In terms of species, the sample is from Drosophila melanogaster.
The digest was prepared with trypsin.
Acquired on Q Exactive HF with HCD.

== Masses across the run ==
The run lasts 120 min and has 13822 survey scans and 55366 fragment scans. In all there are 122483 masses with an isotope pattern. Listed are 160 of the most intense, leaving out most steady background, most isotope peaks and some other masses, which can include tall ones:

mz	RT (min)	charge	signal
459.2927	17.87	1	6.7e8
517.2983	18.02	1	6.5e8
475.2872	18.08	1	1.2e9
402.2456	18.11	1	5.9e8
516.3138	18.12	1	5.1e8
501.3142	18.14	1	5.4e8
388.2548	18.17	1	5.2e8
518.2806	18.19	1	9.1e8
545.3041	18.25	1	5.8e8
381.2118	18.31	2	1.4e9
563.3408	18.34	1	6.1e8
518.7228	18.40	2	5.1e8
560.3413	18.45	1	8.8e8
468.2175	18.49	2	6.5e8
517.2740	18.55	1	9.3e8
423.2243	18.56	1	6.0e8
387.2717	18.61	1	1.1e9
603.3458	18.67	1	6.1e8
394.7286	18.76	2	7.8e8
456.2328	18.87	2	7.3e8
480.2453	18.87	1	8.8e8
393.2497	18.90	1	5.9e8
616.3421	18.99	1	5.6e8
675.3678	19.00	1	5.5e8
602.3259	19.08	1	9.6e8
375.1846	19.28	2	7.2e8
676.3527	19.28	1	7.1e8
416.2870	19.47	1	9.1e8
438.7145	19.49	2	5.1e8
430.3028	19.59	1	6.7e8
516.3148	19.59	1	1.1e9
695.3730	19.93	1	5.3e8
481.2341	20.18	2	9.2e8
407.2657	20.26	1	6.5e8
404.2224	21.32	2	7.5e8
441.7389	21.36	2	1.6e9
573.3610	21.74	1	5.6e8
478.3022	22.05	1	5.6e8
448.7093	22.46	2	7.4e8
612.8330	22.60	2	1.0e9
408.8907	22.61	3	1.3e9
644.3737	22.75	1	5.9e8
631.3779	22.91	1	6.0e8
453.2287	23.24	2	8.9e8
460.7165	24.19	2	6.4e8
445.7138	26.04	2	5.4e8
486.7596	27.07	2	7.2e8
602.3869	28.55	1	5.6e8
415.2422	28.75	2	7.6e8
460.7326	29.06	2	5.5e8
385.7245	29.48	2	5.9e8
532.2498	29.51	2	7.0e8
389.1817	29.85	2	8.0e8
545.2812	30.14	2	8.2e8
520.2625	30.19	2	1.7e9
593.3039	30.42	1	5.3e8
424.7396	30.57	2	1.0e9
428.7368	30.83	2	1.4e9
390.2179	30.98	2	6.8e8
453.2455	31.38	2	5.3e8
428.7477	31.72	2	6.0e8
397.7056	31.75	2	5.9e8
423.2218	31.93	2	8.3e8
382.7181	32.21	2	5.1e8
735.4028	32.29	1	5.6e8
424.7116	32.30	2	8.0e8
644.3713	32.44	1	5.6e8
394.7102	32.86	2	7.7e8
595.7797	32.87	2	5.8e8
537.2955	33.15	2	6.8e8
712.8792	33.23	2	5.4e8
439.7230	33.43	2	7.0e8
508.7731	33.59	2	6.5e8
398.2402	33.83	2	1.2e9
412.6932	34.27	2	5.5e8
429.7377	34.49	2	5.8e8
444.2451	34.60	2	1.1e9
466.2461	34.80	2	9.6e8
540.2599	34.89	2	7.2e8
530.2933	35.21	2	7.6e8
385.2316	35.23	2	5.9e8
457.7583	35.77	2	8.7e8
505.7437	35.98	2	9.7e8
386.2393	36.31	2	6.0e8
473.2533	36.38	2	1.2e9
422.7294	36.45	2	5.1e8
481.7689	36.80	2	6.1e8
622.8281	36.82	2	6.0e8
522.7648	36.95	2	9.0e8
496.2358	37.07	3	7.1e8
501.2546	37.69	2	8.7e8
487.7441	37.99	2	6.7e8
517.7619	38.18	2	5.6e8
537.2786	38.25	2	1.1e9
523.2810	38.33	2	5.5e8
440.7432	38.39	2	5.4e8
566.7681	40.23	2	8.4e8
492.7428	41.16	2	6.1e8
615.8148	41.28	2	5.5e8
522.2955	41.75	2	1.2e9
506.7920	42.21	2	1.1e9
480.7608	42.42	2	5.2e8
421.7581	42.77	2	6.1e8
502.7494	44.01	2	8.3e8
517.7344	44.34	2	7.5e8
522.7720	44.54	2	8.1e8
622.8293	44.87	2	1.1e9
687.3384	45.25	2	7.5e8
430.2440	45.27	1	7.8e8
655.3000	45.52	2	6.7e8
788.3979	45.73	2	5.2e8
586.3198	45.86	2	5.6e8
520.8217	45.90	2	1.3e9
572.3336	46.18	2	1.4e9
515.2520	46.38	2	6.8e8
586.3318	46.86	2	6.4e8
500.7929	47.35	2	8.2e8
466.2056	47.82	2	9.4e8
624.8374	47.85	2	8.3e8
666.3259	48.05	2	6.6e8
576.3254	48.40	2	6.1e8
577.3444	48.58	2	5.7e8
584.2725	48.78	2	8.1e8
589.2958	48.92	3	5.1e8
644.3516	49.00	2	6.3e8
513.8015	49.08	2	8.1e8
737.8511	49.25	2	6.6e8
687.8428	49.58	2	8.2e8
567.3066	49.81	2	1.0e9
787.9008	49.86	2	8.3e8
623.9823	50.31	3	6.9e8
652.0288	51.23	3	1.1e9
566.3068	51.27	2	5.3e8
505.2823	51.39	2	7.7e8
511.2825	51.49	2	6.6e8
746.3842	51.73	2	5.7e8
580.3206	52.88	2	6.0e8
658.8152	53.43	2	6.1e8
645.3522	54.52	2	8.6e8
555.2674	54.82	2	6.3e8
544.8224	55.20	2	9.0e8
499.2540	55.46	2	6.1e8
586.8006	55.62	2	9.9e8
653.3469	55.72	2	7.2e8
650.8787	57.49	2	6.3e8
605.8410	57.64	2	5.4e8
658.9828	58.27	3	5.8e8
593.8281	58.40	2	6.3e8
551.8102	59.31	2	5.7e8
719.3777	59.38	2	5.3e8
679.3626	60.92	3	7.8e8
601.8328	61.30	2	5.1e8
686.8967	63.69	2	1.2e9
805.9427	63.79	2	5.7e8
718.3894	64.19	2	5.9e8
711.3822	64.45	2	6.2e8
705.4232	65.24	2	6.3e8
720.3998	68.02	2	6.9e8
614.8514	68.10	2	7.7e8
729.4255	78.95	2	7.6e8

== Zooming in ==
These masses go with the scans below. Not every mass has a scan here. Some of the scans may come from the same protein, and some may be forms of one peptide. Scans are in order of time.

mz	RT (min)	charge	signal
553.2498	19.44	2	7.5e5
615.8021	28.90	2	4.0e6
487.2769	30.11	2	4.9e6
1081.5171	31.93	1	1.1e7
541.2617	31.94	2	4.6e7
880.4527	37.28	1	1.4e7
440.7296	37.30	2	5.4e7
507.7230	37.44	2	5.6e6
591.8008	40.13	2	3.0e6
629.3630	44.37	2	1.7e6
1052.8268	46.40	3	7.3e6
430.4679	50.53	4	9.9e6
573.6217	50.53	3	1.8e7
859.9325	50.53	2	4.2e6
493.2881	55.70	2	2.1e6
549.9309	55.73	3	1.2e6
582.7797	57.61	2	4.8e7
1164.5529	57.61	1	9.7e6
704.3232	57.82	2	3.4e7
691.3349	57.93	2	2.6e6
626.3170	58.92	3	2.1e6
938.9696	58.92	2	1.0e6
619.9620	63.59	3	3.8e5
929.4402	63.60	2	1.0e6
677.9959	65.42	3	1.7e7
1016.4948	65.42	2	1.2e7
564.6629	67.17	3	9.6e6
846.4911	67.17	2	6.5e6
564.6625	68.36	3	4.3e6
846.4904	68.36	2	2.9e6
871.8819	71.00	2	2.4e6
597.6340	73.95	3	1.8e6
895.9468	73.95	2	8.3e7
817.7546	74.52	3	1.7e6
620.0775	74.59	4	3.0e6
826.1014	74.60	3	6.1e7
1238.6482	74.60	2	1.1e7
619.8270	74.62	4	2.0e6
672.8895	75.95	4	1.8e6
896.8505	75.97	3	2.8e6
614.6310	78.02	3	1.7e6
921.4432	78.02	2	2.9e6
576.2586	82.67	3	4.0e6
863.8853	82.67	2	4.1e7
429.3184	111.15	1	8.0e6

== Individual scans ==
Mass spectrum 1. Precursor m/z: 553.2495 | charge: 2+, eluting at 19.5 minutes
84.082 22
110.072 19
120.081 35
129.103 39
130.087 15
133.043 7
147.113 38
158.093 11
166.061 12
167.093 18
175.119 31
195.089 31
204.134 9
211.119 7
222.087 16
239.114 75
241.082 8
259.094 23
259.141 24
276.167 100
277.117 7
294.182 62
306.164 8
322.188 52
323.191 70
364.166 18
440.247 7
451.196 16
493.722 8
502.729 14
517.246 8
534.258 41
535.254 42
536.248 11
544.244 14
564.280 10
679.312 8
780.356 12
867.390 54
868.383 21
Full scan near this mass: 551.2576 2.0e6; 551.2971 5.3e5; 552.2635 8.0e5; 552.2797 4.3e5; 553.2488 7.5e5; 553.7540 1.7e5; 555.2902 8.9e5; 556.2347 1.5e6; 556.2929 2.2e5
Best match: THSTDLSC[+57.0215]GK
Conf.: 0.99
Assignments:
84.08 → imm. K-17
110.07 → imm. H
129.10 → y1-18
130.09 → y1-17
133.04 → imm. C(cam)
147.11 → y1
204.13 → y2
211.12 → a2
239.11 → b2
364.17 → y3
451.20 → y4
493.72 → y9-18^2+
502.73 → y9^2+
544.24 → precursor-18^2+
564.28 → y5
679.31 → y6
780.36 → y7
867.39 → y8

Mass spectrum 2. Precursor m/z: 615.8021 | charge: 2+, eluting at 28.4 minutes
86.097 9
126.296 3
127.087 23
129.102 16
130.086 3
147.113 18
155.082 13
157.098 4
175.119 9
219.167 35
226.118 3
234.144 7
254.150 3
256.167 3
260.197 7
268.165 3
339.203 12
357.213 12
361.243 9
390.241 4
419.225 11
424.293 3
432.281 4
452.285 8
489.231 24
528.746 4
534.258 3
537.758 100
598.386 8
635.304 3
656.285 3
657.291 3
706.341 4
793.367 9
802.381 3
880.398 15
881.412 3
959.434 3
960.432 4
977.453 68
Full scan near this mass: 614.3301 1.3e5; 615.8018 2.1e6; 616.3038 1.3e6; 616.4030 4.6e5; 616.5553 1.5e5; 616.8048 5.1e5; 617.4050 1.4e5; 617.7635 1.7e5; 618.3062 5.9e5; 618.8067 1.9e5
Best match: VGPPSSATDNASK
Conf.: 0.99
Assignments:
127.09 → GP-28 internal
129.10 → a2
130.09 → y1-17
147.11 → y1
155.08 → GP internal
157.10 → b2
234.14 → y2
254.15 → b3
419.23 → y4
489.23 → y10^2+
528.75 → y11-18^2+
534.26 → y5
537.76 → y11^2+
635.30 → y6
706.34 → y7
793.37 → y8
880.40 → y9
959.43 → y10-18
960.43 → y10-17
977.45 → y10

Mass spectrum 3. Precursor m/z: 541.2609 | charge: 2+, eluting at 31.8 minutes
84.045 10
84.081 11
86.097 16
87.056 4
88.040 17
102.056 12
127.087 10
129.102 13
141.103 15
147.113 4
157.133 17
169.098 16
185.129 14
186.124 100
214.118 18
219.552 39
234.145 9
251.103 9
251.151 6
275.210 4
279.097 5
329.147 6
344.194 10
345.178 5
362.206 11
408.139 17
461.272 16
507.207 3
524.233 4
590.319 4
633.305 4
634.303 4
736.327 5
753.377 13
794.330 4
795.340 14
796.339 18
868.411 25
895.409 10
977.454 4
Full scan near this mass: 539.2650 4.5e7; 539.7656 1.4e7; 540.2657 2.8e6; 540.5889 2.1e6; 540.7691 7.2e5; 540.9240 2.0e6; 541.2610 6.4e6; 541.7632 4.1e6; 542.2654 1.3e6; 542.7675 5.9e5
Best match: NVDYEVQSK
Conf.: 0.99
Assignments:
84.05 → imm. E-18
84.08 → imm. K-17
87.06 → a1
88.04 → imm. D
102.06 → imm. E
129.10 → y1-18
147.11 → y1
186.12 → a2
214.12 → b2
234.15 → y2
251.10 → DY-28 internal
279.10 → DY internal
329.15 → b3
344.19 → y3-18
345.18 → y3-17
362.21 → y3
408.14 → DYE internal
461.27 → y4
507.21 → VDYE internal
590.32 → y5
753.38 → y6
868.41 → y7

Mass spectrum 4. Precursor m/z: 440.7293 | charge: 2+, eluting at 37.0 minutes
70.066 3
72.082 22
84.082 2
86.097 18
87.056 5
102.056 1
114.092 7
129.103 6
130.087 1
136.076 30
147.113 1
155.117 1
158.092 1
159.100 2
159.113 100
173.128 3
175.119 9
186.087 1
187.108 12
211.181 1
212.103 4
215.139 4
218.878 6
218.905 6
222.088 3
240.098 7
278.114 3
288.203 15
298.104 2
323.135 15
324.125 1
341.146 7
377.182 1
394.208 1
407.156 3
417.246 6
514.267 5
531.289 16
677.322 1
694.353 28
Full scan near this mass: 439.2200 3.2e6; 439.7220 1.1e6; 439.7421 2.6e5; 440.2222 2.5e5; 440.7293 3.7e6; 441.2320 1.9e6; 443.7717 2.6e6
Best match: SVYNELR
Conf.: 0.99
Assignments:
72.08 → imm. V
86.10 → imm. L/I
87.06 → imm. N
102.06 → imm. E
136.08 → imm. Y
158.09 → y1-17
159.11 → a2
175.12 → y1
187.11 → b2
278.11 → YN internal
288.20 → y2
377.18 → VYN internal
407.16 → YNE internal
417.25 → y3
514.27 → y4-17
531.29 → y4
677.32 → y5-17
694.35 → y5

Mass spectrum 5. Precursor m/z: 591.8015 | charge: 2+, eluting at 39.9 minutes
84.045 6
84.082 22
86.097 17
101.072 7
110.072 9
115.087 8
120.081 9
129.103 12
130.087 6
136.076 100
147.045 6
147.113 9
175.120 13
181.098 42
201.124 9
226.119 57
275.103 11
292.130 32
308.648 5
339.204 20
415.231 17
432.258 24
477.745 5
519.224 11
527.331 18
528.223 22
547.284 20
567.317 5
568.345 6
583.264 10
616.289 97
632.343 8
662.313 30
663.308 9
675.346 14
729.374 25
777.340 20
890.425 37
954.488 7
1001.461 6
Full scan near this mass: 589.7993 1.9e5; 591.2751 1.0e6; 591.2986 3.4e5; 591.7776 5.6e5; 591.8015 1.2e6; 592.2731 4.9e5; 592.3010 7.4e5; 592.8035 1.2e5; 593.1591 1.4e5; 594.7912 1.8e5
Best match: LDPQLPPSC[+57.0215]R
Conf.: 0.90
Assignments:
84.05 → imm. Q-17
86.10 → imm. L/I
101.07 → imm. Q
175.12 → y1
201.12 → a2
308.65 → y5^2+
339.20 → PQL internal
477.75 → y8^2+
567.32 → b5
616.29 → y5
729.37 → y6
954.49 → y8
Likely interfering peptide: YQLDDDASVR [z=2] - b2 292.13, y4 432.26, y5 547.28, y6 662.31, y7 777.34, y8 890.43

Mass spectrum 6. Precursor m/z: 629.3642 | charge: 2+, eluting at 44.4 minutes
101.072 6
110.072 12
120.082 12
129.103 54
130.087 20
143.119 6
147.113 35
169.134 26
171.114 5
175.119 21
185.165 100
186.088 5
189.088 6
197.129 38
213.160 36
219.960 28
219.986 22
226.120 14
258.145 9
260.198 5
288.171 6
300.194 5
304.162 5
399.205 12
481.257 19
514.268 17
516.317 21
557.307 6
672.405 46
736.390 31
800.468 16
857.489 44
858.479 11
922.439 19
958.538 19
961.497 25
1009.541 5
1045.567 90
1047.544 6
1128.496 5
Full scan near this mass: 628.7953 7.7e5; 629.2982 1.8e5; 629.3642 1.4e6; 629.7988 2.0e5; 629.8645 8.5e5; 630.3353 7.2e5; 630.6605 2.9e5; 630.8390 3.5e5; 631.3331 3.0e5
Best match: VLSTGQGVVLER
Conf.: 0.99
Assignments:
101.07 → imm. Q
175.12 → y1
185.17 → a2
186.09 → GQ internal
189.09 → ST internal
213.16 → b2
300.19 → b3
304.16 → y2
516.32 → y4
672.41 → y6
800.47 → y7
857.49 → y8
958.54 → y9
1045.57 → y10

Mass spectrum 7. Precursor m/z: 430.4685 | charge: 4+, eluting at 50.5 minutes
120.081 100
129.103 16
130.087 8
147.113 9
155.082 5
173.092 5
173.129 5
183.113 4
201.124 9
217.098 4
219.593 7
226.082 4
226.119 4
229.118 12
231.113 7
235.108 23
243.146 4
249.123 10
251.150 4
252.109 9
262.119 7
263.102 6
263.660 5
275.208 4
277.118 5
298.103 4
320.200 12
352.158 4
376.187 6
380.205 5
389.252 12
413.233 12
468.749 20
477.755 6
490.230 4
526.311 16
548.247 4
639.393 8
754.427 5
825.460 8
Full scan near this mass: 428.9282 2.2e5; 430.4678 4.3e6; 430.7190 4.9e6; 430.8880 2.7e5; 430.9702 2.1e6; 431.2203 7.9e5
Best match: IDFNQFEADIHNKK
Conf.: 0.99
Assignments:
120.08 → imm. F
129.10 → y1-18
130.09 → y1-17
147.11 → y1
201.12 → a2
229.12 → b2
235.11 → DF-28 internal
243.15 → NK internal
249.12 → FE-28 internal
251.15 → IH internal
252.11 → HN internal
262.12 → FN internal
263.10 → DF internal
263.66 → y4^2+
275.21 → y2
277.12 → FE internal
320.20 → y5^2+
376.19 → b3
380.21 → HNK internal
389.25 → y3
413.23 → y7^2+
468.75 → y8-18^2+
477.76 → y8^2+
490.23 → b4
526.31 → y4
639.39 → y5
754.43 → y6
825.46 → y7

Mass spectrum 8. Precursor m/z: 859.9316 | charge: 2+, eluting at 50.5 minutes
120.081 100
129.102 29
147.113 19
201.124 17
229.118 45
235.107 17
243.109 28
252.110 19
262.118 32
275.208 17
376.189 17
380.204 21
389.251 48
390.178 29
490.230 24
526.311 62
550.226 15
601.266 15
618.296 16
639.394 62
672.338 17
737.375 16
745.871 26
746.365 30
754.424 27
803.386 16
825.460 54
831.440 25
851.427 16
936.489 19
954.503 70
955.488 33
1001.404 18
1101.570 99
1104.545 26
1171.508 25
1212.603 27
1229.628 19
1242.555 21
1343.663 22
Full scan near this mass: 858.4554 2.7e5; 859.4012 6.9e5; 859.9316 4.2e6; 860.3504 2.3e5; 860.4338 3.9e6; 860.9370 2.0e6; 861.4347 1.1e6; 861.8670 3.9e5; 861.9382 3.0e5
Same neutral mass as scan 7, at another charge and at about the same time. Recurring here: scan 7's b4, y1, y2, y3, y4, y5, y6 and y7.
Best match: IDFNQFEADIHNKK
Conf.: 0.99
Assignments:
120.08 → imm. F
129.10 → y1-18
147.11 → y1
201.12 → a2
229.12 → b2
243.11 → NQ internal
252.11 → HN internal
262.12 → FN internal
275.21 → y2
376.19 → b3
380.20 → HNK internal
389.25 → y3
390.18 → FNQ internal
490.23 → b4
526.31 → y4
601.27 → b5-17
618.30 → b5
639.39 → y5
672.34 → y11^2+
745.87 → y12^2+
754.42 → y6
803.39 → y13^2+
825.46 → y7
851.43 → precursor-17^2+
936.49 → y8-18
954.50 → y8
1101.57 → y9
1212.60 → y10-17
1229.63 → y10
1343.66 → y11

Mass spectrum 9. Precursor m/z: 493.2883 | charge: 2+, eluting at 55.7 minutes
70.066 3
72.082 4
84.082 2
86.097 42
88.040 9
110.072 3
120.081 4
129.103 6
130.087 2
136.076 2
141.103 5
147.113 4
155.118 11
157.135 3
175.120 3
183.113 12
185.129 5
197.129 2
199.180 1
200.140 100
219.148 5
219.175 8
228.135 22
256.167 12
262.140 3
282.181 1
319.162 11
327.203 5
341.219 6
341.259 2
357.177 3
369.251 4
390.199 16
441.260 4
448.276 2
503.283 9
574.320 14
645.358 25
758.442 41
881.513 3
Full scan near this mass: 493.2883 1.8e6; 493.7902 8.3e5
Best match: NILAALAGDK
Conf.: 0.99
Assignments:
84.08 → imm. K-17
86.10 → imm. L/I
88.04 → imm. D
129.10 → y1-18
130.09 → y1-17
147.11 → y1
157.14 → LA-28 internal
185.13 → LA internal
200.14 → a2
228.14 → b2
256.17 → LAA internal
262.14 → y2
319.16 → y3
327.20 → AALA internal
341.22 → b3
357.18 → LAGD internal
369.25 → ILAA internal
390.20 → y4
503.28 → y5
574.32 → y6
645.36 → y7
758.44 → y8

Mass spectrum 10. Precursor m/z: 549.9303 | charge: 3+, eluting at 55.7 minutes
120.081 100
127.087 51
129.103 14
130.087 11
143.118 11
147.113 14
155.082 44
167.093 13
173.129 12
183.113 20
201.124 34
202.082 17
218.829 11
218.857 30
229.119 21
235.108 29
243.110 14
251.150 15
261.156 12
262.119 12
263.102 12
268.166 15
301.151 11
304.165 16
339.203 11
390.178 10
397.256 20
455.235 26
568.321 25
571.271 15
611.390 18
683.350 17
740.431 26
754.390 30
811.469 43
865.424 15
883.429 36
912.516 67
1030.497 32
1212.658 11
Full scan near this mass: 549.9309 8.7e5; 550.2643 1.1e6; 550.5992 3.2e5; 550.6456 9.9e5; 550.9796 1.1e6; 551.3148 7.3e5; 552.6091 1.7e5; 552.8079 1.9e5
Compared with scan 7, the neutral mass is about 71.08 Da lighter. Shared peaks include that scan's b2 and y1. Moved by the same mass: that scan's y4 to 455.24 (y3 here), y5 to 568.32 (y4 here), y6 to 683.35 (y5 here), y7 to 754.39 (y6 here).
Best match: IDFNQFEADIH[+57.0215]NK
Conf.: 0.75
Assignments:
120.08 → imm. F
129.10 → y1-18
130.09 → y1-17
147.11 → y1
201.12 → a2
229.12 → b2
235.11 → DF-28 internal
243.11 → NQ internal
261.16 → y2
262.12 → FN internal
263.10 → DF internal
390.18 → FNQ internal
455.24 → y3
568.32 → y4
571.27 → y9-17^2+
683.35 → y5
754.39 → y6
865.42 → y7-18
883.43 → y7
1030.50 → y8

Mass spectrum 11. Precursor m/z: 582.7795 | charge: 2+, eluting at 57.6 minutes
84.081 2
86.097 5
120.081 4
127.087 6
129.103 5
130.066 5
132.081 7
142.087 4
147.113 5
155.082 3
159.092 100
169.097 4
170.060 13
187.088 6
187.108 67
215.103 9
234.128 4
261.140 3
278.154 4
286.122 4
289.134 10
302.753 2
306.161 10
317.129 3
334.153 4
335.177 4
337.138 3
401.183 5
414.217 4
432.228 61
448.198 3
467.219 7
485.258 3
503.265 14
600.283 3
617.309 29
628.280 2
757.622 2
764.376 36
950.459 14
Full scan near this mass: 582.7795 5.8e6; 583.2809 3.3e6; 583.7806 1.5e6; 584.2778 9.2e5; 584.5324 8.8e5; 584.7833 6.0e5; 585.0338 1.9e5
Best match: DVWFNAPGMK
Conf.: 0.99
Assignments:
84.08 → imm. K-17
120.08 → imm. F
127.09 → PG-28 internal
129.10 → y1-18
147.11 → y1
155.08 → PG internal
159.09 → imm. W
169.10 → AP internal
187.11 → a2
215.10 → b2
278.15 → y2
286.12 → PGM internal
306.16 → WF-28 internal
334.15 → WF internal
335.18 → y3
401.18 → b3
414.22 → y4-18
432.23 → y4
448.20 → WFN internal
467.22 → y8-17^2+
503.27 → y5
600.28 → y6-17
617.31 → y6
764.38 → y7
950.46 → y8

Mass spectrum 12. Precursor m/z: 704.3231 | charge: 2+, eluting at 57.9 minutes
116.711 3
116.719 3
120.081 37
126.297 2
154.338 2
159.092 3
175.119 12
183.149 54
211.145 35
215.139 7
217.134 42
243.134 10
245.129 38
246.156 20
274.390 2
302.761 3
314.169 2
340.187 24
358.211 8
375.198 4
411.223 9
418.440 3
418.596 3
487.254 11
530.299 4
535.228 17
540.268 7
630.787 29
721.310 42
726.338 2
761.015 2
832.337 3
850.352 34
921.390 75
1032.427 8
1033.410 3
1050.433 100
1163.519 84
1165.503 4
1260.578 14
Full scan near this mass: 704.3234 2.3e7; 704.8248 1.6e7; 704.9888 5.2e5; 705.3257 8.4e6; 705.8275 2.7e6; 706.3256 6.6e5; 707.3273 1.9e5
Best match: FPLEAEWC[+57.0215]EAR
Conf.: 0.99
Assignments:
120.08 → imm. F
159.09 → imm. W
175.12 → y1
183.15 → PL-28 internal
211.15 → PL internal
215.14 → LE-28 internal
217.13 → a2
243.13 → LE internal
245.13 → b2
246.16 → y2
314.17 → LEA internal
340.19 → PLE internal
358.21 → b3
375.20 → y3
411.22 → PLEA internal
487.25 → b4
535.23 → y4
540.27 → PLEAE internal
630.79 → y10^2+
721.31 → y5
832.34 → y6-18
850.35 → y6
921.39 → y7
1032.43 → y8-18
1033.41 → y8-17
1050.43 → y8
1163.52 → y9
1260.58 → y10

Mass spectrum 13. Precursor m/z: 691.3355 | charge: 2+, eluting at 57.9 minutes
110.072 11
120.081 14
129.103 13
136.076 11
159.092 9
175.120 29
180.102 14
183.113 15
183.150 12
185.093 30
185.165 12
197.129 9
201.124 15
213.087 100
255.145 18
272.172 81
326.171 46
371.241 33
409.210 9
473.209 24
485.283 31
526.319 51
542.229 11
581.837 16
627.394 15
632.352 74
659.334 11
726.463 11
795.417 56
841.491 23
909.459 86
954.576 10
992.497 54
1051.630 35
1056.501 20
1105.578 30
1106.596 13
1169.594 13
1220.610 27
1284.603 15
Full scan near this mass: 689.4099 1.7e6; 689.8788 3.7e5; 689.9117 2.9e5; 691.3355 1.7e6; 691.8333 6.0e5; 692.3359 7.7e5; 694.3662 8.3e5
Best match: PDLM[+15.9949]NYFNVPR
Conf.: 0.99
Assignments:
120.08 → imm. F
136.08 → imm. Y
175.12 → y1
185.09 → a2
197.13 → VP internal
213.09 → b2
255.15 → y2-17
272.17 → y2
326.17 → b3
371.24 → y3
409.21 → b4-64
473.21 → b4
485.28 → y4
632.35 → y5
659.33 → precursor-64^2+
795.42 → y6
909.46 → y7
992.50 → y8-64
1056.50 → y8
1105.58 → y9-64
1220.61 → y10-64
1284.60 → y10

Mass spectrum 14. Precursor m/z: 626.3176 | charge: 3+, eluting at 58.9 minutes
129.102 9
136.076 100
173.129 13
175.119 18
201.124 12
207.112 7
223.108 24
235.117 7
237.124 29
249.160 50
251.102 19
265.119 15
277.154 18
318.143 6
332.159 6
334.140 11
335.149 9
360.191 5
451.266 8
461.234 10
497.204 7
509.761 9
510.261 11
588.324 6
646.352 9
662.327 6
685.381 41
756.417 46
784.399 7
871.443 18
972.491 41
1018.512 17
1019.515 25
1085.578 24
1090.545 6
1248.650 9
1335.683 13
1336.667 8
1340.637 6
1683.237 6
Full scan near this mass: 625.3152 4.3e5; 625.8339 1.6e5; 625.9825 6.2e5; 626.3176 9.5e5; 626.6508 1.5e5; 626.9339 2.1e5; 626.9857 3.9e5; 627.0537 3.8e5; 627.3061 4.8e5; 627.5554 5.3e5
Best match: IYTYSYLTDAPHYLR as its M+1 isotope
Conf.: 0.99
Assignments:
136.08 → imm. Y
175.12 → y1
223.11 → YS-28 internal
235.12 → PH internal
237.12 → YT-28 internal
249.16 → a2
251.10 → YS internal
265.12 → YT internal
277.15 → b2
360.19 → b3-18
451.27 → y3
588.32 → y4
685.38 → y5
756.42 → y6
871.44 → y7
972.49 → y8
1085.58 → y9
1248.65 → y10
1335.68 → y11

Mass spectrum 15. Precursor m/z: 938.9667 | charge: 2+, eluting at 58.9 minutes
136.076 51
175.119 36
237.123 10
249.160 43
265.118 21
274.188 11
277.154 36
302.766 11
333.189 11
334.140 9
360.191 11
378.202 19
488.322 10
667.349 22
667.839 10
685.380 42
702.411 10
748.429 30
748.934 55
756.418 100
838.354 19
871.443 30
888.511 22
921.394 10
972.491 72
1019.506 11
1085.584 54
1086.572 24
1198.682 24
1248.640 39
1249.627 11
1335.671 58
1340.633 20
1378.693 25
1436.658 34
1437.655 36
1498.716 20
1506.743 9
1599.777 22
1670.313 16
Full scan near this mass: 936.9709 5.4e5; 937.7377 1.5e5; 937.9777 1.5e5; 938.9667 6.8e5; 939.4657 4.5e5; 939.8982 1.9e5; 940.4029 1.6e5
Best match: IYTYSYLTDAPHYLR as its M+1 isotope
Conf.: 0.99
Assignments:
136.08 → imm. Y
175.12 → y1
237.12 → YT-28 internal
249.16 → a2
265.12 → YT internal
277.15 → b2
360.19 → b3-18
378.20 → b3
685.38 → y5
756.42 → y6
871.44 → y7
972.49 → y8
1085.58 → y9
1248.64 → y10
1335.67 → y11
1599.78 → y13

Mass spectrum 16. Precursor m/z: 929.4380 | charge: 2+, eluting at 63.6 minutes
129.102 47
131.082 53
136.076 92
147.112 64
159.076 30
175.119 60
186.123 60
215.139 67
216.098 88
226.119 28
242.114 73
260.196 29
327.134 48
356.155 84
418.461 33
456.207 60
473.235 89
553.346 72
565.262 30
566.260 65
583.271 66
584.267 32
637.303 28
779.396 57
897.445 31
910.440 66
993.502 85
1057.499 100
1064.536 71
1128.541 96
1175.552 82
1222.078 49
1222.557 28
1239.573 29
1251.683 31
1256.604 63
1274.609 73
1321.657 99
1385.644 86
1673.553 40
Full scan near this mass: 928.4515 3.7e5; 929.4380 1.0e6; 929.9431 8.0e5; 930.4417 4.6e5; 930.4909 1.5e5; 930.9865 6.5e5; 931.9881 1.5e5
Best match: SATNVEQAFMTM[+15.9949]AAEIK
Conf.: 0.98
Assignments:
129.10 → y1-18
131.08 → a2
147.11 → y1
159.08 → b2
216.10 → TN internal
242.11 → b3-18
260.20 → y2
356.16 → b4-18
456.21 → b5-17
473.24 → b5
584.27 → b6-18
779.40 → y7
897.45 → precursor-64^2+
910.44 → y8
993.50 → y9-64
1057.50 → y9
1064.54 → y10-64
1128.54 → y10
1239.57 → y11-17
1256.60 → y11
1385.64 → y12

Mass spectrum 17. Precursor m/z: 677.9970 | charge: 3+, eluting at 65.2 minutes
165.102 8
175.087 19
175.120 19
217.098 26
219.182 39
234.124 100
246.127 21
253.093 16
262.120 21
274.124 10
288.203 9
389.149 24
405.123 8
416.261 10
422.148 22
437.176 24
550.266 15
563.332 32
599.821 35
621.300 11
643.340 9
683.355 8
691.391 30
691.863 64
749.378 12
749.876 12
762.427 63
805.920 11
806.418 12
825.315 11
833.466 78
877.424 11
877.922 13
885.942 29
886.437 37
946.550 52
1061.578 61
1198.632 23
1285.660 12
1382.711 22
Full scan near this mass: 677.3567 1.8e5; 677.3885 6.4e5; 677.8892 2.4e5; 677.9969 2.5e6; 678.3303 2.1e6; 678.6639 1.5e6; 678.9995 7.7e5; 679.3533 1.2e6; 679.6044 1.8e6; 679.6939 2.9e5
Best match: NFC[+57.0215]LDPSHDLAAQFQIR
Conf.: 0.99
Assignments:
175.12 → y1
234.12 → a2
246.13 → C[+57.0215]L-28 internal
253.09 → HD internal
262.12 → b2
274.12 → C[+57.0215]L internal
288.20 → y2
389.15 → C[+57.0215]LD internal
405.12 → b3-17
416.26 → y3
422.15 → b3
437.18 → DPSH internal
550.27 → PSHDL internal
563.33 → y4
599.82 → y10^2+
621.30 → PSHDLA internal
643.34 → y11^2+
683.36 → y12-17^2+
691.39 → y5
691.86 → y12^2+
749.38 → y13^2+
749.88 → y13^2+ iso1
762.43 → y6
805.92 → y14^2+
806.42 → y14^2+ iso1
833.47 → y7
877.42 → y15-17^2+
877.92 → y15-17^2+ iso1
885.94 → y15^2+
886.44 → y15^2+ iso1
946.55 → y8
1061.58 → y9
1198.63 → y10
1285.66 → y11
1382.71 → y12

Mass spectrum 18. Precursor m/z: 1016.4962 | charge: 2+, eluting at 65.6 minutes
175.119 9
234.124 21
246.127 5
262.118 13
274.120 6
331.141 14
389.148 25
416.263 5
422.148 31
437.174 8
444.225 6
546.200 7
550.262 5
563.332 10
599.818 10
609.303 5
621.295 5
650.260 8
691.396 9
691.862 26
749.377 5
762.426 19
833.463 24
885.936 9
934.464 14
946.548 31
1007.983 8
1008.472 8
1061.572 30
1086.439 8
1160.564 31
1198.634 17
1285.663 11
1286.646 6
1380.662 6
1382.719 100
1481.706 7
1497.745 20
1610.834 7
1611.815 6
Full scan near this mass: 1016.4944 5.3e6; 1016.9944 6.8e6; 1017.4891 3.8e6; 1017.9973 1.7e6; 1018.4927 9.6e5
Same neutral mass as scan 17, at another charge and at about the same time. Shared peaks include scan 17's y9, y10, y10^2+, y11, y12, y12^2+, y13^2+ and y15^2+.
Best match: NFC[+57.0215]LDPSHDLAAQFQIR
Conf.: 0.90
Assignments:
175.12 → y1
234.12 → a2
246.13 → C[+57.0215]L-28 internal
262.12 → b2
274.12 → C[+57.0215]L internal
389.15 → C[+57.0215]LD internal
416.26 → y3
422.15 → b3
550.26 → PSHDL internal
563.33 → y4
599.82 → y10^2+
621.30 → PSHDLA internal
650.26 → b5
691.40 → y5
691.86 → y12^2+
749.38 → y13^2+
762.43 → y6
833.46 → y7
885.94 → y15^2+
946.55 → y8
1007.98 → precursor-17^2+
1061.57 → y9
1086.44 → b9
1198.63 → y10
1285.66 → y11
1382.72 → y12
1497.75 → y13
1610.83 → y14

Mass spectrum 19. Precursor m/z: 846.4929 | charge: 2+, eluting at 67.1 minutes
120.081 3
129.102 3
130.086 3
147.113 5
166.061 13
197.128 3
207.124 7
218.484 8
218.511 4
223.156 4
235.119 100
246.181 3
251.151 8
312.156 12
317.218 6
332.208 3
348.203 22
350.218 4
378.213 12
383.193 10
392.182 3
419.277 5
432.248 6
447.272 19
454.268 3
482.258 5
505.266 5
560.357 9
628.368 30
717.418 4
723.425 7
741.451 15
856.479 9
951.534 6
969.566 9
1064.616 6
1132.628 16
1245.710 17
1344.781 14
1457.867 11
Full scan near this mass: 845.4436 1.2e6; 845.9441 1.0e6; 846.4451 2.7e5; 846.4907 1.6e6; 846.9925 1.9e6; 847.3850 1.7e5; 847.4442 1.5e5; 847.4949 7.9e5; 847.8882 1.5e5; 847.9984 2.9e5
Best match: PHLVIYLDLPVDAVK
Conf.: 0.99
Assignments:
129.10 → y1-18
130.09 → y1-17
147.11 → y1
197.13 → PV internal
207.12 → a2
223.16 → HL-28 internal
235.12 → b2
246.18 → y2
251.15 → HL internal
312.16 → PVD internal
317.22 → y3
348.20 → b3
350.22 → HLV internal
383.19 → PVDA internal
392.18 → YLD internal
419.28 → a4
432.25 → y4
447.27 → b4
482.26 → PVDAV internal
505.27 → IYLD internal
560.36 → b5
628.37 → y6
723.43 → b6
741.45 → y7
856.48 → y8
951.53 → b8
969.57 → y9
1064.62 → b9
1132.63 → y10
1245.71 → y11
1344.78 → y12
1457.87 → y13

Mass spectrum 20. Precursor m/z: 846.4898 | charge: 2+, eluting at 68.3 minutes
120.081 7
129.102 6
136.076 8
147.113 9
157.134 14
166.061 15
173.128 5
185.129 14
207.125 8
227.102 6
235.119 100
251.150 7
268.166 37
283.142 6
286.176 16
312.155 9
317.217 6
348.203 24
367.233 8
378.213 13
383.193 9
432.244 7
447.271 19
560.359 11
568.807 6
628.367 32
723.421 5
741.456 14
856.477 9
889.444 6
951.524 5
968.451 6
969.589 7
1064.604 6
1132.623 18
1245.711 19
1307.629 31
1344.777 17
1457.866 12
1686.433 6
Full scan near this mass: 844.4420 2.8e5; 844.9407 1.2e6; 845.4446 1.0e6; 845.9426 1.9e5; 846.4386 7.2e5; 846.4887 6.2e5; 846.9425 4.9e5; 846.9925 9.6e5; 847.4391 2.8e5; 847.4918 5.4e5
The same precursor as scan 19. Recurring here: scan 19's y4, y6, y7, y8, y10, y11, y12 and y13.
Best match: PHLVIYLDLPVDAVK
Conf.: 0.99
Assignments:
129.10 → y1-18
136.08 → imm. Y
147.11 → y1
207.13 → a2
235.12 → b2
251.15 → HL internal
312.16 → PVD internal
317.22 → y3
348.20 → b3
383.19 → PVDA internal
432.24 → y4
447.27 → b4
560.36 → b5
628.37 → y6
723.42 → b6
741.46 → y7
856.48 → y8
951.52 → b8
1064.60 → b9
1132.62 → y10
1245.71 → y11
1344.78 → y12
1457.87 → y13

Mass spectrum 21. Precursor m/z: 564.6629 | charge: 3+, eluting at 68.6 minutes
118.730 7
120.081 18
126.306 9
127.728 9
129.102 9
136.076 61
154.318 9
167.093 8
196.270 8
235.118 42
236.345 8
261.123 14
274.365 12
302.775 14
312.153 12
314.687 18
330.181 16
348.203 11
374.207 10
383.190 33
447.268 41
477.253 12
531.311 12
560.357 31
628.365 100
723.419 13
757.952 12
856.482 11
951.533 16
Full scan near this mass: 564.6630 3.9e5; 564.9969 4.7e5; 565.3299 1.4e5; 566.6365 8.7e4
The same neutral mass as scan 20, in a different charge state and at about the same time. Recurring here: that scan's b2, b3, b4, b5, b6, b8, y6 and y8.
Best match: PHLVIYLDLPVDAVK
Conf.: 0.99
Assignments:
129.10 → y1-18
136.08 → imm. Y
235.12 → b2
312.15 → PVD internal
314.69 → y6^2+
348.20 → b3
383.19 → PVDA internal
447.27 → b4
531.31 → y5
560.36 → b5
628.37 → y6
723.42 → b6
856.48 → y8
951.53 → b8

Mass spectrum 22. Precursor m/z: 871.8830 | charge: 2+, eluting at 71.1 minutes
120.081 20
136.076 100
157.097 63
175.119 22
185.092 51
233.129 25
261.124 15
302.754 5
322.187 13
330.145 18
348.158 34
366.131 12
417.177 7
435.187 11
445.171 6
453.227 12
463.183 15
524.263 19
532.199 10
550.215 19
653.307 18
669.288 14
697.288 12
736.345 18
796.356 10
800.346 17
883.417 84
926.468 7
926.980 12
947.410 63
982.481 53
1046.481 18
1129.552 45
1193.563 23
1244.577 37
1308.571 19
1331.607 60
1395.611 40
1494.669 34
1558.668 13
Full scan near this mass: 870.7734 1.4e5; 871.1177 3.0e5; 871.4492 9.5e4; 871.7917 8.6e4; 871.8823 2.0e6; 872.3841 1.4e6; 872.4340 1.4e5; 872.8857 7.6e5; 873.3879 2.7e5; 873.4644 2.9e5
Best match: SPYSDFVFM[+15.9949]EAMFR
Conf.: 0.99
Assignments:
120.08 → imm. F
136.08 → imm. Y
157.10 → a2
175.12 → y1
185.09 → b2
233.13 → PY-28 internal
261.12 → PY internal
322.19 → y2
330.15 → b3-18
348.16 → b3
366.13 → YSD internal
417.18 → b4-18
435.19 → b4
453.23 → y3
463.18 → PYSD internal
524.26 → y4
532.20 → b5-18
550.22 → b5
653.31 → y5
669.29 → a6
697.29 → b6
736.35 → y6-64
796.36 → b7
800.35 → y6
883.42 → y7-64
947.41 → y7
982.48 → y8-64
1046.48 → y8
1129.55 → y9-64
1193.56 → y9
1244.58 → y10-64
1308.57 → y10
1331.61 → y11-64
1395.61 → y11
1494.67 → y12-64
1558.67 → y12

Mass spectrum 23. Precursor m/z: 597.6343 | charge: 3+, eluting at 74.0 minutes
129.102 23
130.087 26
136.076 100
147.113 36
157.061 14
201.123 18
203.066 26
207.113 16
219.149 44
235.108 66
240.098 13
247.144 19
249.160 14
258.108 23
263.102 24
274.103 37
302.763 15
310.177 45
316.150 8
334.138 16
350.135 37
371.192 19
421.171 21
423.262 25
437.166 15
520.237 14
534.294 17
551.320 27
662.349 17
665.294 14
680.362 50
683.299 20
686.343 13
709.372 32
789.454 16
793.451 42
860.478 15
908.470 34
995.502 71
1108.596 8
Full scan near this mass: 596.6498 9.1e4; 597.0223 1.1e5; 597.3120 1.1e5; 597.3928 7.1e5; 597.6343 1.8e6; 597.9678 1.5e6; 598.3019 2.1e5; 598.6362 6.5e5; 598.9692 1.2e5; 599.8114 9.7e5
Best match: VFSDAYLSDLEQLYK
Conf.: 0.99
Assignments:
129.10 → y1-18
130.09 → y1-17
136.08 → imm. Y
147.11 → y1
201.12 → LS internal
203.07 → SD internal
207.11 → FS-28 internal
219.15 → a2
235.11 → FS internal
240.10 → EQ-18 internal
247.14 → b2
258.11 → EQ internal
274.10 → SDA internal
310.18 → y2
316.15 → LSD internal
350.14 → FSD internal
371.19 → LEQ internal
421.17 → FSDA internal
423.26 → y3
437.17 → SDAY internal
520.24 → b5
534.29 → y4-17
551.32 → y4
662.35 → y5-18
665.29 → b6-18
680.36 → y5
683.30 → b6
793.45 → y6
908.47 → y7
995.50 → y8
1108.60 → y9

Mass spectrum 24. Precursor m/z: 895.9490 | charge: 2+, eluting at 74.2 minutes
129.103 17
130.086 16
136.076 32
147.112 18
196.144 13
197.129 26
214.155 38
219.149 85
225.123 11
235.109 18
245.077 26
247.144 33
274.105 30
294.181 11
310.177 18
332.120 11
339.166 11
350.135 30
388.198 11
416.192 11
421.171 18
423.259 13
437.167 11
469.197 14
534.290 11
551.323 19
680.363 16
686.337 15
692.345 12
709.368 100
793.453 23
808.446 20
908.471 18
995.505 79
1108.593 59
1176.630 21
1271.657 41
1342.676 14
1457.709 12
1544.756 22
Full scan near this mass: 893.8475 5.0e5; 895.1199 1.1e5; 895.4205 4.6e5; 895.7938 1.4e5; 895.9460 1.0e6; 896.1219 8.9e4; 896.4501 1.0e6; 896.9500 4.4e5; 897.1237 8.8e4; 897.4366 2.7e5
The same neutral mass as scan 23, at another charge and at about the same time. Shared peaks include scan 23's y2, y3, y4, y5, y6, y7, y8 and y9.
Best match: VFSDAYLSDLEQLYK
Conf.: 0.99
Assignments:
129.10 → y1-18
130.09 → y1-17
136.08 → imm. Y
147.11 → y1
219.15 → a2
235.11 → FS internal
247.14 → b2
274.11 → SDA internal
310.18 → y2
350.14 → FSD internal
421.17 → FSDA internal
423.26 → y3
437.17 → SDAY internal
534.29 → y4-17
551.32 → y4
680.36 → y5
793.45 → y6
908.47 → y7
995.51 → y8
1108.59 → y9
1271.66 → y10
1342.68 → y11
1457.71 → y12
1544.76 → y13

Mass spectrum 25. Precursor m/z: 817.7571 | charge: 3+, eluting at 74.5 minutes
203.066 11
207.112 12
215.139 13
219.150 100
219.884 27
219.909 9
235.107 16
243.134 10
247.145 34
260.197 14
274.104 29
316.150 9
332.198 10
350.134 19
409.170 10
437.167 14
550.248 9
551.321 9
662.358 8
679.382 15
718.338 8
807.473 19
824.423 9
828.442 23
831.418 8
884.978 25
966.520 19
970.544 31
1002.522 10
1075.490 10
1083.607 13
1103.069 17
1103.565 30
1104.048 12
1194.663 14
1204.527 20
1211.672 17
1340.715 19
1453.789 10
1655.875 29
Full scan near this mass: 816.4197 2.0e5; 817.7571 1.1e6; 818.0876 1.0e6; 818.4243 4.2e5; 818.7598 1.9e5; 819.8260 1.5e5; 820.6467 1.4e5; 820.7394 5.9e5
Compared with scan 24, this peptide measures about 660.37 Da heavier. Recurring here: that scan's b2. Shifted by that mass: that scan's y1 to 807.47 (y6 here), y2 to 970.54 (y7 here), y3 to 1083.61 (y8 here), y4 to 1211.67 (y9 here), y5 to 1340.72 (y10 here).
Best match: VFSDAYLSDLEQLYKQQYLK
Conf.: 0.99
Assignments:
203.07 → SD internal
207.11 → FS-28 internal
215.14 → LE-28 internal
219.15 → a2
235.11 → FS internal
243.13 → LE internal
247.15 → b2
260.20 → y2
274.10 → SDA internal
316.15 → LSD internal
350.13 → FSD internal
437.17 → SDAY internal
551.32 → y4
662.36 → y5-17
679.38 → y5
807.47 → y6
828.44 → y13^2+
884.98 → y14^2+
966.52 → y15^2+
970.54 → y7
1083.61 → y8
1103.07 → y18^2+
1103.57 → y18^2+ iso1
1194.66 → y9-17
1211.67 → y9
1340.72 → y10
1453.79 → y11
1655.88 → y13

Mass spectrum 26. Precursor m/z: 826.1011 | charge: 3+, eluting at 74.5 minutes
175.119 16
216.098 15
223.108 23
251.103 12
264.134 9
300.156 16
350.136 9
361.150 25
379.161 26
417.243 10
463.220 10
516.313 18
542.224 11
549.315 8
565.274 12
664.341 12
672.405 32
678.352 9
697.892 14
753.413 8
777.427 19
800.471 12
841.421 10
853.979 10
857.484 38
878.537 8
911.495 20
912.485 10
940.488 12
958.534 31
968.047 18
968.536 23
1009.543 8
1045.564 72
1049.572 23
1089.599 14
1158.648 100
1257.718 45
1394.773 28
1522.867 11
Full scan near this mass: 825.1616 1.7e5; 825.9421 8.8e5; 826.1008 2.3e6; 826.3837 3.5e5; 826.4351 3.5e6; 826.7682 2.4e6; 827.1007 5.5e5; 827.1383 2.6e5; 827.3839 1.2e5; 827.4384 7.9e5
Relative to scan 6, this peptide measures about 1218.57 Da heavier. The peaks in common include scan 6's y1, y4, y6, y8, y9 and y10.
Best match: YSQYIDALQHVLSTGQGVVLER
Conf.: 0.99
Assignments:
175.12 → y1
216.10 → SQ internal
223.11 → a2
251.10 → b2
300.16 → IDA internal
361.15 → b3-18
379.16 → b3
417.24 → y3
463.22 → YIDA internal
516.31 → y4
542.22 → b4
672.41 → y6
697.89 → y13^2+
753.41 → y14-17^2+
853.98 → y16^2+
857.48 → y8
911.50 → y17^2+
958.53 → y9
1045.56 → y10
1049.57 → y19^2+
1158.65 → y11
1257.72 → y12
1394.77 → y13

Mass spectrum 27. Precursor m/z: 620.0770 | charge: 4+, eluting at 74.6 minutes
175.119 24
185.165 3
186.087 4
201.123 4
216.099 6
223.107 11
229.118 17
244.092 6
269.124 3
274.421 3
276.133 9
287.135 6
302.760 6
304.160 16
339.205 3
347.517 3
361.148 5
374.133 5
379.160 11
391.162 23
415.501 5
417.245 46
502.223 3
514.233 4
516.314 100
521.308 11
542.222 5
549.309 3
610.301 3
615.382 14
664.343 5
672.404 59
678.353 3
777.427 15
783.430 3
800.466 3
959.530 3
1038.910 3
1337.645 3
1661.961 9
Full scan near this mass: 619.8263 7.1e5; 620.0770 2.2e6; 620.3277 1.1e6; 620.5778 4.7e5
Best match: YSQYIDALQHVLSTGQGVVLER as its M+1 isotope
Conf.: 0.90
Assignments:
175.12 → y1
186.09 → GQ internal
201.12 → LS internal
216.10 → SQ internal
223.11 → a2
229.12 → ID internal
287.14 → y2-17
304.16 → y2
361.15 → b3-18
379.16 → b3
417.25 → y3
514.23 → a4
516.31 → y4
542.22 → b4
610.30 → b10^2+
615.38 → y5
672.40 → y6
783.43 → y7-17
800.47 → y7
959.53 → y18-17^2+

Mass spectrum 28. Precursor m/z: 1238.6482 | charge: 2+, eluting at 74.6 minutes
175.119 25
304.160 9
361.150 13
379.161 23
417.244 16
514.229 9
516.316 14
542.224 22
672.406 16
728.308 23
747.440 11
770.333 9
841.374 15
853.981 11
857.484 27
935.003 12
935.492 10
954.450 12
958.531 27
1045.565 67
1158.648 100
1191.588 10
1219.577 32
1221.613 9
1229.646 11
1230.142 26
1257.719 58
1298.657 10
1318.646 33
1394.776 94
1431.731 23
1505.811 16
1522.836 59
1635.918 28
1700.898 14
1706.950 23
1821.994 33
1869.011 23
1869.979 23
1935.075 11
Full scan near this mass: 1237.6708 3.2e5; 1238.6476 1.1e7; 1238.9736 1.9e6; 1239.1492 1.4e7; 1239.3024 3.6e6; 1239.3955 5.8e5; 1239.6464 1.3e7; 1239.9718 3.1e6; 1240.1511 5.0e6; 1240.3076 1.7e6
Same neutral mass as scan 26, in a different charge state and at about the same time. Recurring here: that scan's y6, y8, y9, y10, y11, y12, y13 and y16^2+.
Best match: YSQYIDALQHVLSTGQGVVLER
Conf.: 0.99
Assignments:
175.12 → y1
304.16 → y2
361.15 → b3-18
379.16 → b3
417.24 → y3
514.23 → a4
516.32 → y4
542.22 → b4
672.41 → y6
770.33 → b6
841.37 → b7
853.98 → y16^2+
857.48 → y8
954.45 → b8
958.53 → y9
1045.57 → y10
1158.65 → y11
1219.58 → b10
1229.65 → precursor-18^2+
1230.14 → precursor-17^2+
1257.72 → y12
1318.65 → b11
1394.78 → y13
1431.73 → b12
1505.81 → y14-17
1522.84 → y14
1635.92 → y15
1706.95 → y16
1821.99 → y17
1935.08 → y18

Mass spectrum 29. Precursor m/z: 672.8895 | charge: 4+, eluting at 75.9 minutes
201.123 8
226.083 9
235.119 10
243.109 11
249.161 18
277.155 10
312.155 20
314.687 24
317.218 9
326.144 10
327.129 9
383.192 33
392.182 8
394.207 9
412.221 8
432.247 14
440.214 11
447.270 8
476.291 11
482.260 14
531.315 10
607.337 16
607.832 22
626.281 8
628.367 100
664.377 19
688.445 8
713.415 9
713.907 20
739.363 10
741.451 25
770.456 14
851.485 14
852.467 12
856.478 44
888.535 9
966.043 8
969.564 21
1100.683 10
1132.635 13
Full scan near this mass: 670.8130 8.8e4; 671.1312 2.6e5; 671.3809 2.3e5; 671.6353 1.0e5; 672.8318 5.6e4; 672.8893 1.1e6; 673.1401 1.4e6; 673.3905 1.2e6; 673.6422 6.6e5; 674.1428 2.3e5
Compared with scan 19, this peptide measures about 996.56 Da heavier. The peaks in common include that scan's y3, y4, y6, y7, y8, y9 and y10.
Best match: QNTIGELLKPHLVIYLDLPVDAVK
Conf.: 0.90
Assignments:
226.08 → b2-17
235.12 → PH internal
243.11 → b2
249.16 → IY-28 internal
277.16 → IY internal
312.16 → PVD internal
314.69 → y6^2+
317.22 → y3
326.14 → b3-18
327.13 → b3-17
383.19 → PVDA internal
392.18 → YLD internal
432.25 → y4
440.21 → b4-17
447.27 → PHLV internal
482.26 → PVDAV internal
531.32 → y5
607.34 → b11-18^2+
607.83 → b11-17^2+
626.28 → b6-17
628.37 → y6
664.38 → b12-17^2+
713.42 → b13-18^2+
713.91 → b13-17^2+
739.36 → b7-17
741.45 → y7
770.46 → b14-17^2+
851.49 → b15-18^2+
856.48 → y8
966.04 → b17-17^2+
969.56 → y9
1132.64 → y10

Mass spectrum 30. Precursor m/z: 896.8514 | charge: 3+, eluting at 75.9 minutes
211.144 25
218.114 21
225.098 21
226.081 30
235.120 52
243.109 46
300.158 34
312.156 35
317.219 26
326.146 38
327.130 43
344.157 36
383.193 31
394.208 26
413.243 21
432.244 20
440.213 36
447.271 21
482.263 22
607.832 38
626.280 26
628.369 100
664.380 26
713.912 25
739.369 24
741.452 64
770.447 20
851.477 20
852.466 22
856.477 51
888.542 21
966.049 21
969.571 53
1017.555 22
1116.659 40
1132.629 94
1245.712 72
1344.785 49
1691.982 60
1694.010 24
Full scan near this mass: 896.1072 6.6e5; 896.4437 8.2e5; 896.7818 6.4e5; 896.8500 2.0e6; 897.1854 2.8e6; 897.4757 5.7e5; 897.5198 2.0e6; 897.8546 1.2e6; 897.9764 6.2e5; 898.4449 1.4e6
Same neutral mass as scan 29, in a different charge state and at about the same time. Shared peaks include scan 29's b2, y3, y4, y6, y7, y8, y9 and y10.
Best match: QNTIGELLKPHLVIYLDLPVDAVK
Conf.: 0.99
Assignments:
211.14 → LP internal
225.10 → b2-18
226.08 → b2-17
235.12 → PH internal
243.11 → b2
300.16 → IGE internal
312.16 → PVD internal
317.22 → y3
326.15 → b3-18
327.13 → b3-17
344.16 → b3
383.19 → PVDA internal
413.24 → IGEL internal
432.24 → y4
440.21 → b4-17
447.27 → PHLV internal
482.26 → PVDAV internal
607.83 → b11-17^2+
626.28 → b6-17
628.37 → y6
664.38 → b12-17^2+
713.91 → b13-17^2+
739.37 → b7-17
741.45 → y7
770.45 → b14-17^2+
856.48 → y8
966.05 → b17-17^2+
969.57 → y9
1116.66 → y20^2+
1132.63 → y10
1245.71 → y11
1691.98 → y15

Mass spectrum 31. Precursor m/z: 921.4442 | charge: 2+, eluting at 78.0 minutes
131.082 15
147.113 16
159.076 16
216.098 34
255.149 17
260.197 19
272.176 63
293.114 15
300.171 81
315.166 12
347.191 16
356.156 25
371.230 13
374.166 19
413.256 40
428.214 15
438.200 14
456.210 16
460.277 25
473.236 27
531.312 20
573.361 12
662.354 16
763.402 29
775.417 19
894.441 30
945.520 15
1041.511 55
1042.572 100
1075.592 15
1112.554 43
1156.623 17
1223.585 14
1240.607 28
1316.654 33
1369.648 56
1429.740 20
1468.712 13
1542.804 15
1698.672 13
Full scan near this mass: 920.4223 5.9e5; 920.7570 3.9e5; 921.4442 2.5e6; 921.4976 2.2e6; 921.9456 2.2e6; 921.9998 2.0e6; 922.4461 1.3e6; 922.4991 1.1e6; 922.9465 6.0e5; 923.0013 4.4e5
Relative to scan 16, the neutral mass is about 15.99 Da lighter. Recurring here: scan 16's b2, b5, y1 and y2. Shifted by that mass: scan 16's y7 to 763.40, y8 to 894.44, y9 to 1041.51, y10 to 1112.55, y11 to 1240.61.
Best match: SATNVEQAFMTMAAEIK
Conf.: 0.99
Assignments:
131.08 → a2
147.11 → y1
159.08 → b2
216.10 → TN internal
260.20 → y2
315.17 → TNV internal
356.16 → b4-18
371.23 → y3-18
374.17 → b4
428.21 → VEQA internal
456.21 → b5-17
460.28 → y4
473.24 → b5
531.31 → y5
662.35 → y6
763.40 → y7
894.44 → y8
1041.51 → y9
1112.55 → y10
1223.59 → y11-17
1240.61 → y11
1369.65 → y12
1468.71 → y13
Likely interfering peptide: WLLLC[+57.0215]NPGLSDLIAEK [z=2] - b2 300.17, y3 347.19, b3 413.26, y5 573.36, y7 775.42, y9 945.52, y10 1042.57, y11 1156.62, y12 1316.65, y13 1429.74

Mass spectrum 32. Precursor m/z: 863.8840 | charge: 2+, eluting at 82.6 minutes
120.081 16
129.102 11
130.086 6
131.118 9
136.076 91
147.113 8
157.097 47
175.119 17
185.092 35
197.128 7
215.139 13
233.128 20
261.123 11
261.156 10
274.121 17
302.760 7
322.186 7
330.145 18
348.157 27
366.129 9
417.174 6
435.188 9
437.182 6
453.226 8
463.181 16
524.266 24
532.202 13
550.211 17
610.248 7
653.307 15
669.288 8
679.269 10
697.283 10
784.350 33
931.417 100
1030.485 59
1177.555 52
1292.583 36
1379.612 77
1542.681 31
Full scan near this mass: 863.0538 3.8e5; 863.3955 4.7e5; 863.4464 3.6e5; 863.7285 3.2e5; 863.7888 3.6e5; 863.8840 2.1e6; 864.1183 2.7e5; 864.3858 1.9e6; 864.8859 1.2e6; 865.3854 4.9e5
Compared with scan 22, the neutral mass is about 16.00 Da lighter. Shared peaks include that scan's b4, b5, b6, y1, y2, y3, y4 and y5. Moved by the same mass: that scan's y6 to 784.35, y7 to 931.42, y8 to 1030.49, y9 to 1177.56, y10 to 1292.58.
Best match: SPYSDFVFMEAMFR
Conf.: 0.99
Assignments:
120.08 → imm. F
136.08 → imm. Y
157.10 → a2
175.12 → y1
185.09 → b2
233.13 → PY-28 internal
261.12 → PY internal
322.19 → y2
330.15 → b3-18
348.16 → b3
366.13 → YSD internal
417.17 → b4-18
435.19 → b4
453.23 → y3
463.18 → PYSD internal
524.27 → y4
532.20 → b5-18
550.21 → b5
610.25 → PYSDF internal
653.31 → y5
669.29 → a6
679.27 → b6-18
697.28 → b6
784.35 → y6
931.42 → y7
1030.49 → y8
1177.56 → y9
1292.58 → y10
1379.61 → y11
1542.68 → y12

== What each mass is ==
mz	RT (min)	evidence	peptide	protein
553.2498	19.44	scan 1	THSTDLSC[+57.0215]GK	Unc-115a
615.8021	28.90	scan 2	VGPPSSATDNASK	Rab1
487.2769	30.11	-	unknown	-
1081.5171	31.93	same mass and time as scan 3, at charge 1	NVDYEVQSK	ND-42
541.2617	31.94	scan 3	NVDYEVQSK	ND-42
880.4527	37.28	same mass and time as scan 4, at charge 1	SVYNELR	ND-42
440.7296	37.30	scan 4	SVYNELR	ND-42
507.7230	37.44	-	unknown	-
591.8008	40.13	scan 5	LDPQLPPSC[+57.0215]R	ND-42
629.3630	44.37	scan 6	VLSTGQGVVLER	ND-42
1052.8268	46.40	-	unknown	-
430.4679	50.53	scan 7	IDFNQFEADIHNKK	ND-42
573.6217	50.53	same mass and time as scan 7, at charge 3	IDFNQFEADIHNKK	ND-42
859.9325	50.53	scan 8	IDFNQFEADIHNKK	ND-42
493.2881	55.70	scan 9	NILAALAGDK	Glyoxylate reductase/hydroxypyruvate reductase (Q8MR05)
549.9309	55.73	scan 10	IDFNQFEADIH[+57.0215]NK (uncertain)	ND-42, if the peptide is right
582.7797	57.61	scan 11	DVWFNAPGMK	ND-42
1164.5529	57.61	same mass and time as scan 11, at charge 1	DVWFNAPGMK	ND-42
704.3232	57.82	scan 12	FPLEAEWC[+57.0215]EAR	ND-42
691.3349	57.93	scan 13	PDLM[+15.9949]NYFNVPR	ND-42
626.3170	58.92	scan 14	IYTYSYLTDAPHYLR as its M+1 isotope	Unc-115a
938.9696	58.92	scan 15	IYTYSYLTDAPHYLR as its M+1 isotope	Unc-115a
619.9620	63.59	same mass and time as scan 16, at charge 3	SATNVEQAFMTM[+15.9949]AAEIK	Rab1
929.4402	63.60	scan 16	SATNVEQAFMTM[+15.9949]AAEIK	Rab1
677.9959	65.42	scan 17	NFC[+57.0215]LDPSHDLAAQFQIR	ND-42
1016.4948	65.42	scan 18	NFC[+57.0215]LDPSHDLAAQFQIR	ND-42
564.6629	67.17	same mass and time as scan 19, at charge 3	PHLVIYLDLPVDAVK	ND-42
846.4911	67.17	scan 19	PHLVIYLDLPVDAVK	ND-42
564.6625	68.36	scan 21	PHLVIYLDLPVDAVK	ND-42
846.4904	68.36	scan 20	PHLVIYLDLPVDAVK	ND-42
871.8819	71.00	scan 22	SPYSDFVFM[+15.9949]EAMFR	ND-42
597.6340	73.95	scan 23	VFSDAYLSDLEQLYK	ND-42
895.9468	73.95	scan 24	VFSDAYLSDLEQLYK	ND-42
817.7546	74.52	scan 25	VFSDAYLSDLEQLYKQQYLK	ND-42
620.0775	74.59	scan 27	YSQYIDALQHVLSTGQGVVLER as its M+1 isotope	ND-42
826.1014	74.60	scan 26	YSQYIDALQHVLSTGQGVVLER	ND-42
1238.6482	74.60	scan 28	YSQYIDALQHVLSTGQGVVLER	ND-42
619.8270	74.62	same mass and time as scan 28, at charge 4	YSQYIDALQHVLSTGQGVVLER	ND-42
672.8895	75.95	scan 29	QNTIGELLKPHLVIYLDLPVDAVK	ND-42
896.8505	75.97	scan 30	QNTIGELLKPHLVIYLDLPVDAVK	ND-42
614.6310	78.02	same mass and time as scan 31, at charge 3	SATNVEQAFMTMAAEIK	Rab1
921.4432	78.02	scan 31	SATNVEQAFMTMAAEIK	Rab1
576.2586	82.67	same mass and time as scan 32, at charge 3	SPYSDFVFMEAMFR	ND-42
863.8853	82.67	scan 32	SPYSDFVFMEAMFR	ND-42
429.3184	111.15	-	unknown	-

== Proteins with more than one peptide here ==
- Scans 1, 14 and 15: 2 peptides of Uncoordinated 115a, isoform B (Unc-115a, E1JIH3). These scans cover residues 411-425 and 715-724 of its 844 residues.
- Scans 2, 16 and 31: 2 peptides of FI01544p (Rab1, O18332). These scans cover residues 157-173 and 176-188 of its 205 residues.
- Scans 3, 4, 5, 6, 7, 8, 11, 12, 13, 17, 18, 19, 20, 21, 22, 23, 24, 25, 26, 27, 28, 29, 30 and 32: 15 peptides of NADH dehydrogenase [ubiquinone] 1 alpha subcomplex subunit 10, mitochondrial (ND-42, P91929). These scans cover residues 131-140, 146-162, 168-203, 213-243, 250-278, 307-320, 326-336, 344-354 and 372-381 of its 407 residues. Scan 10 may belong here too.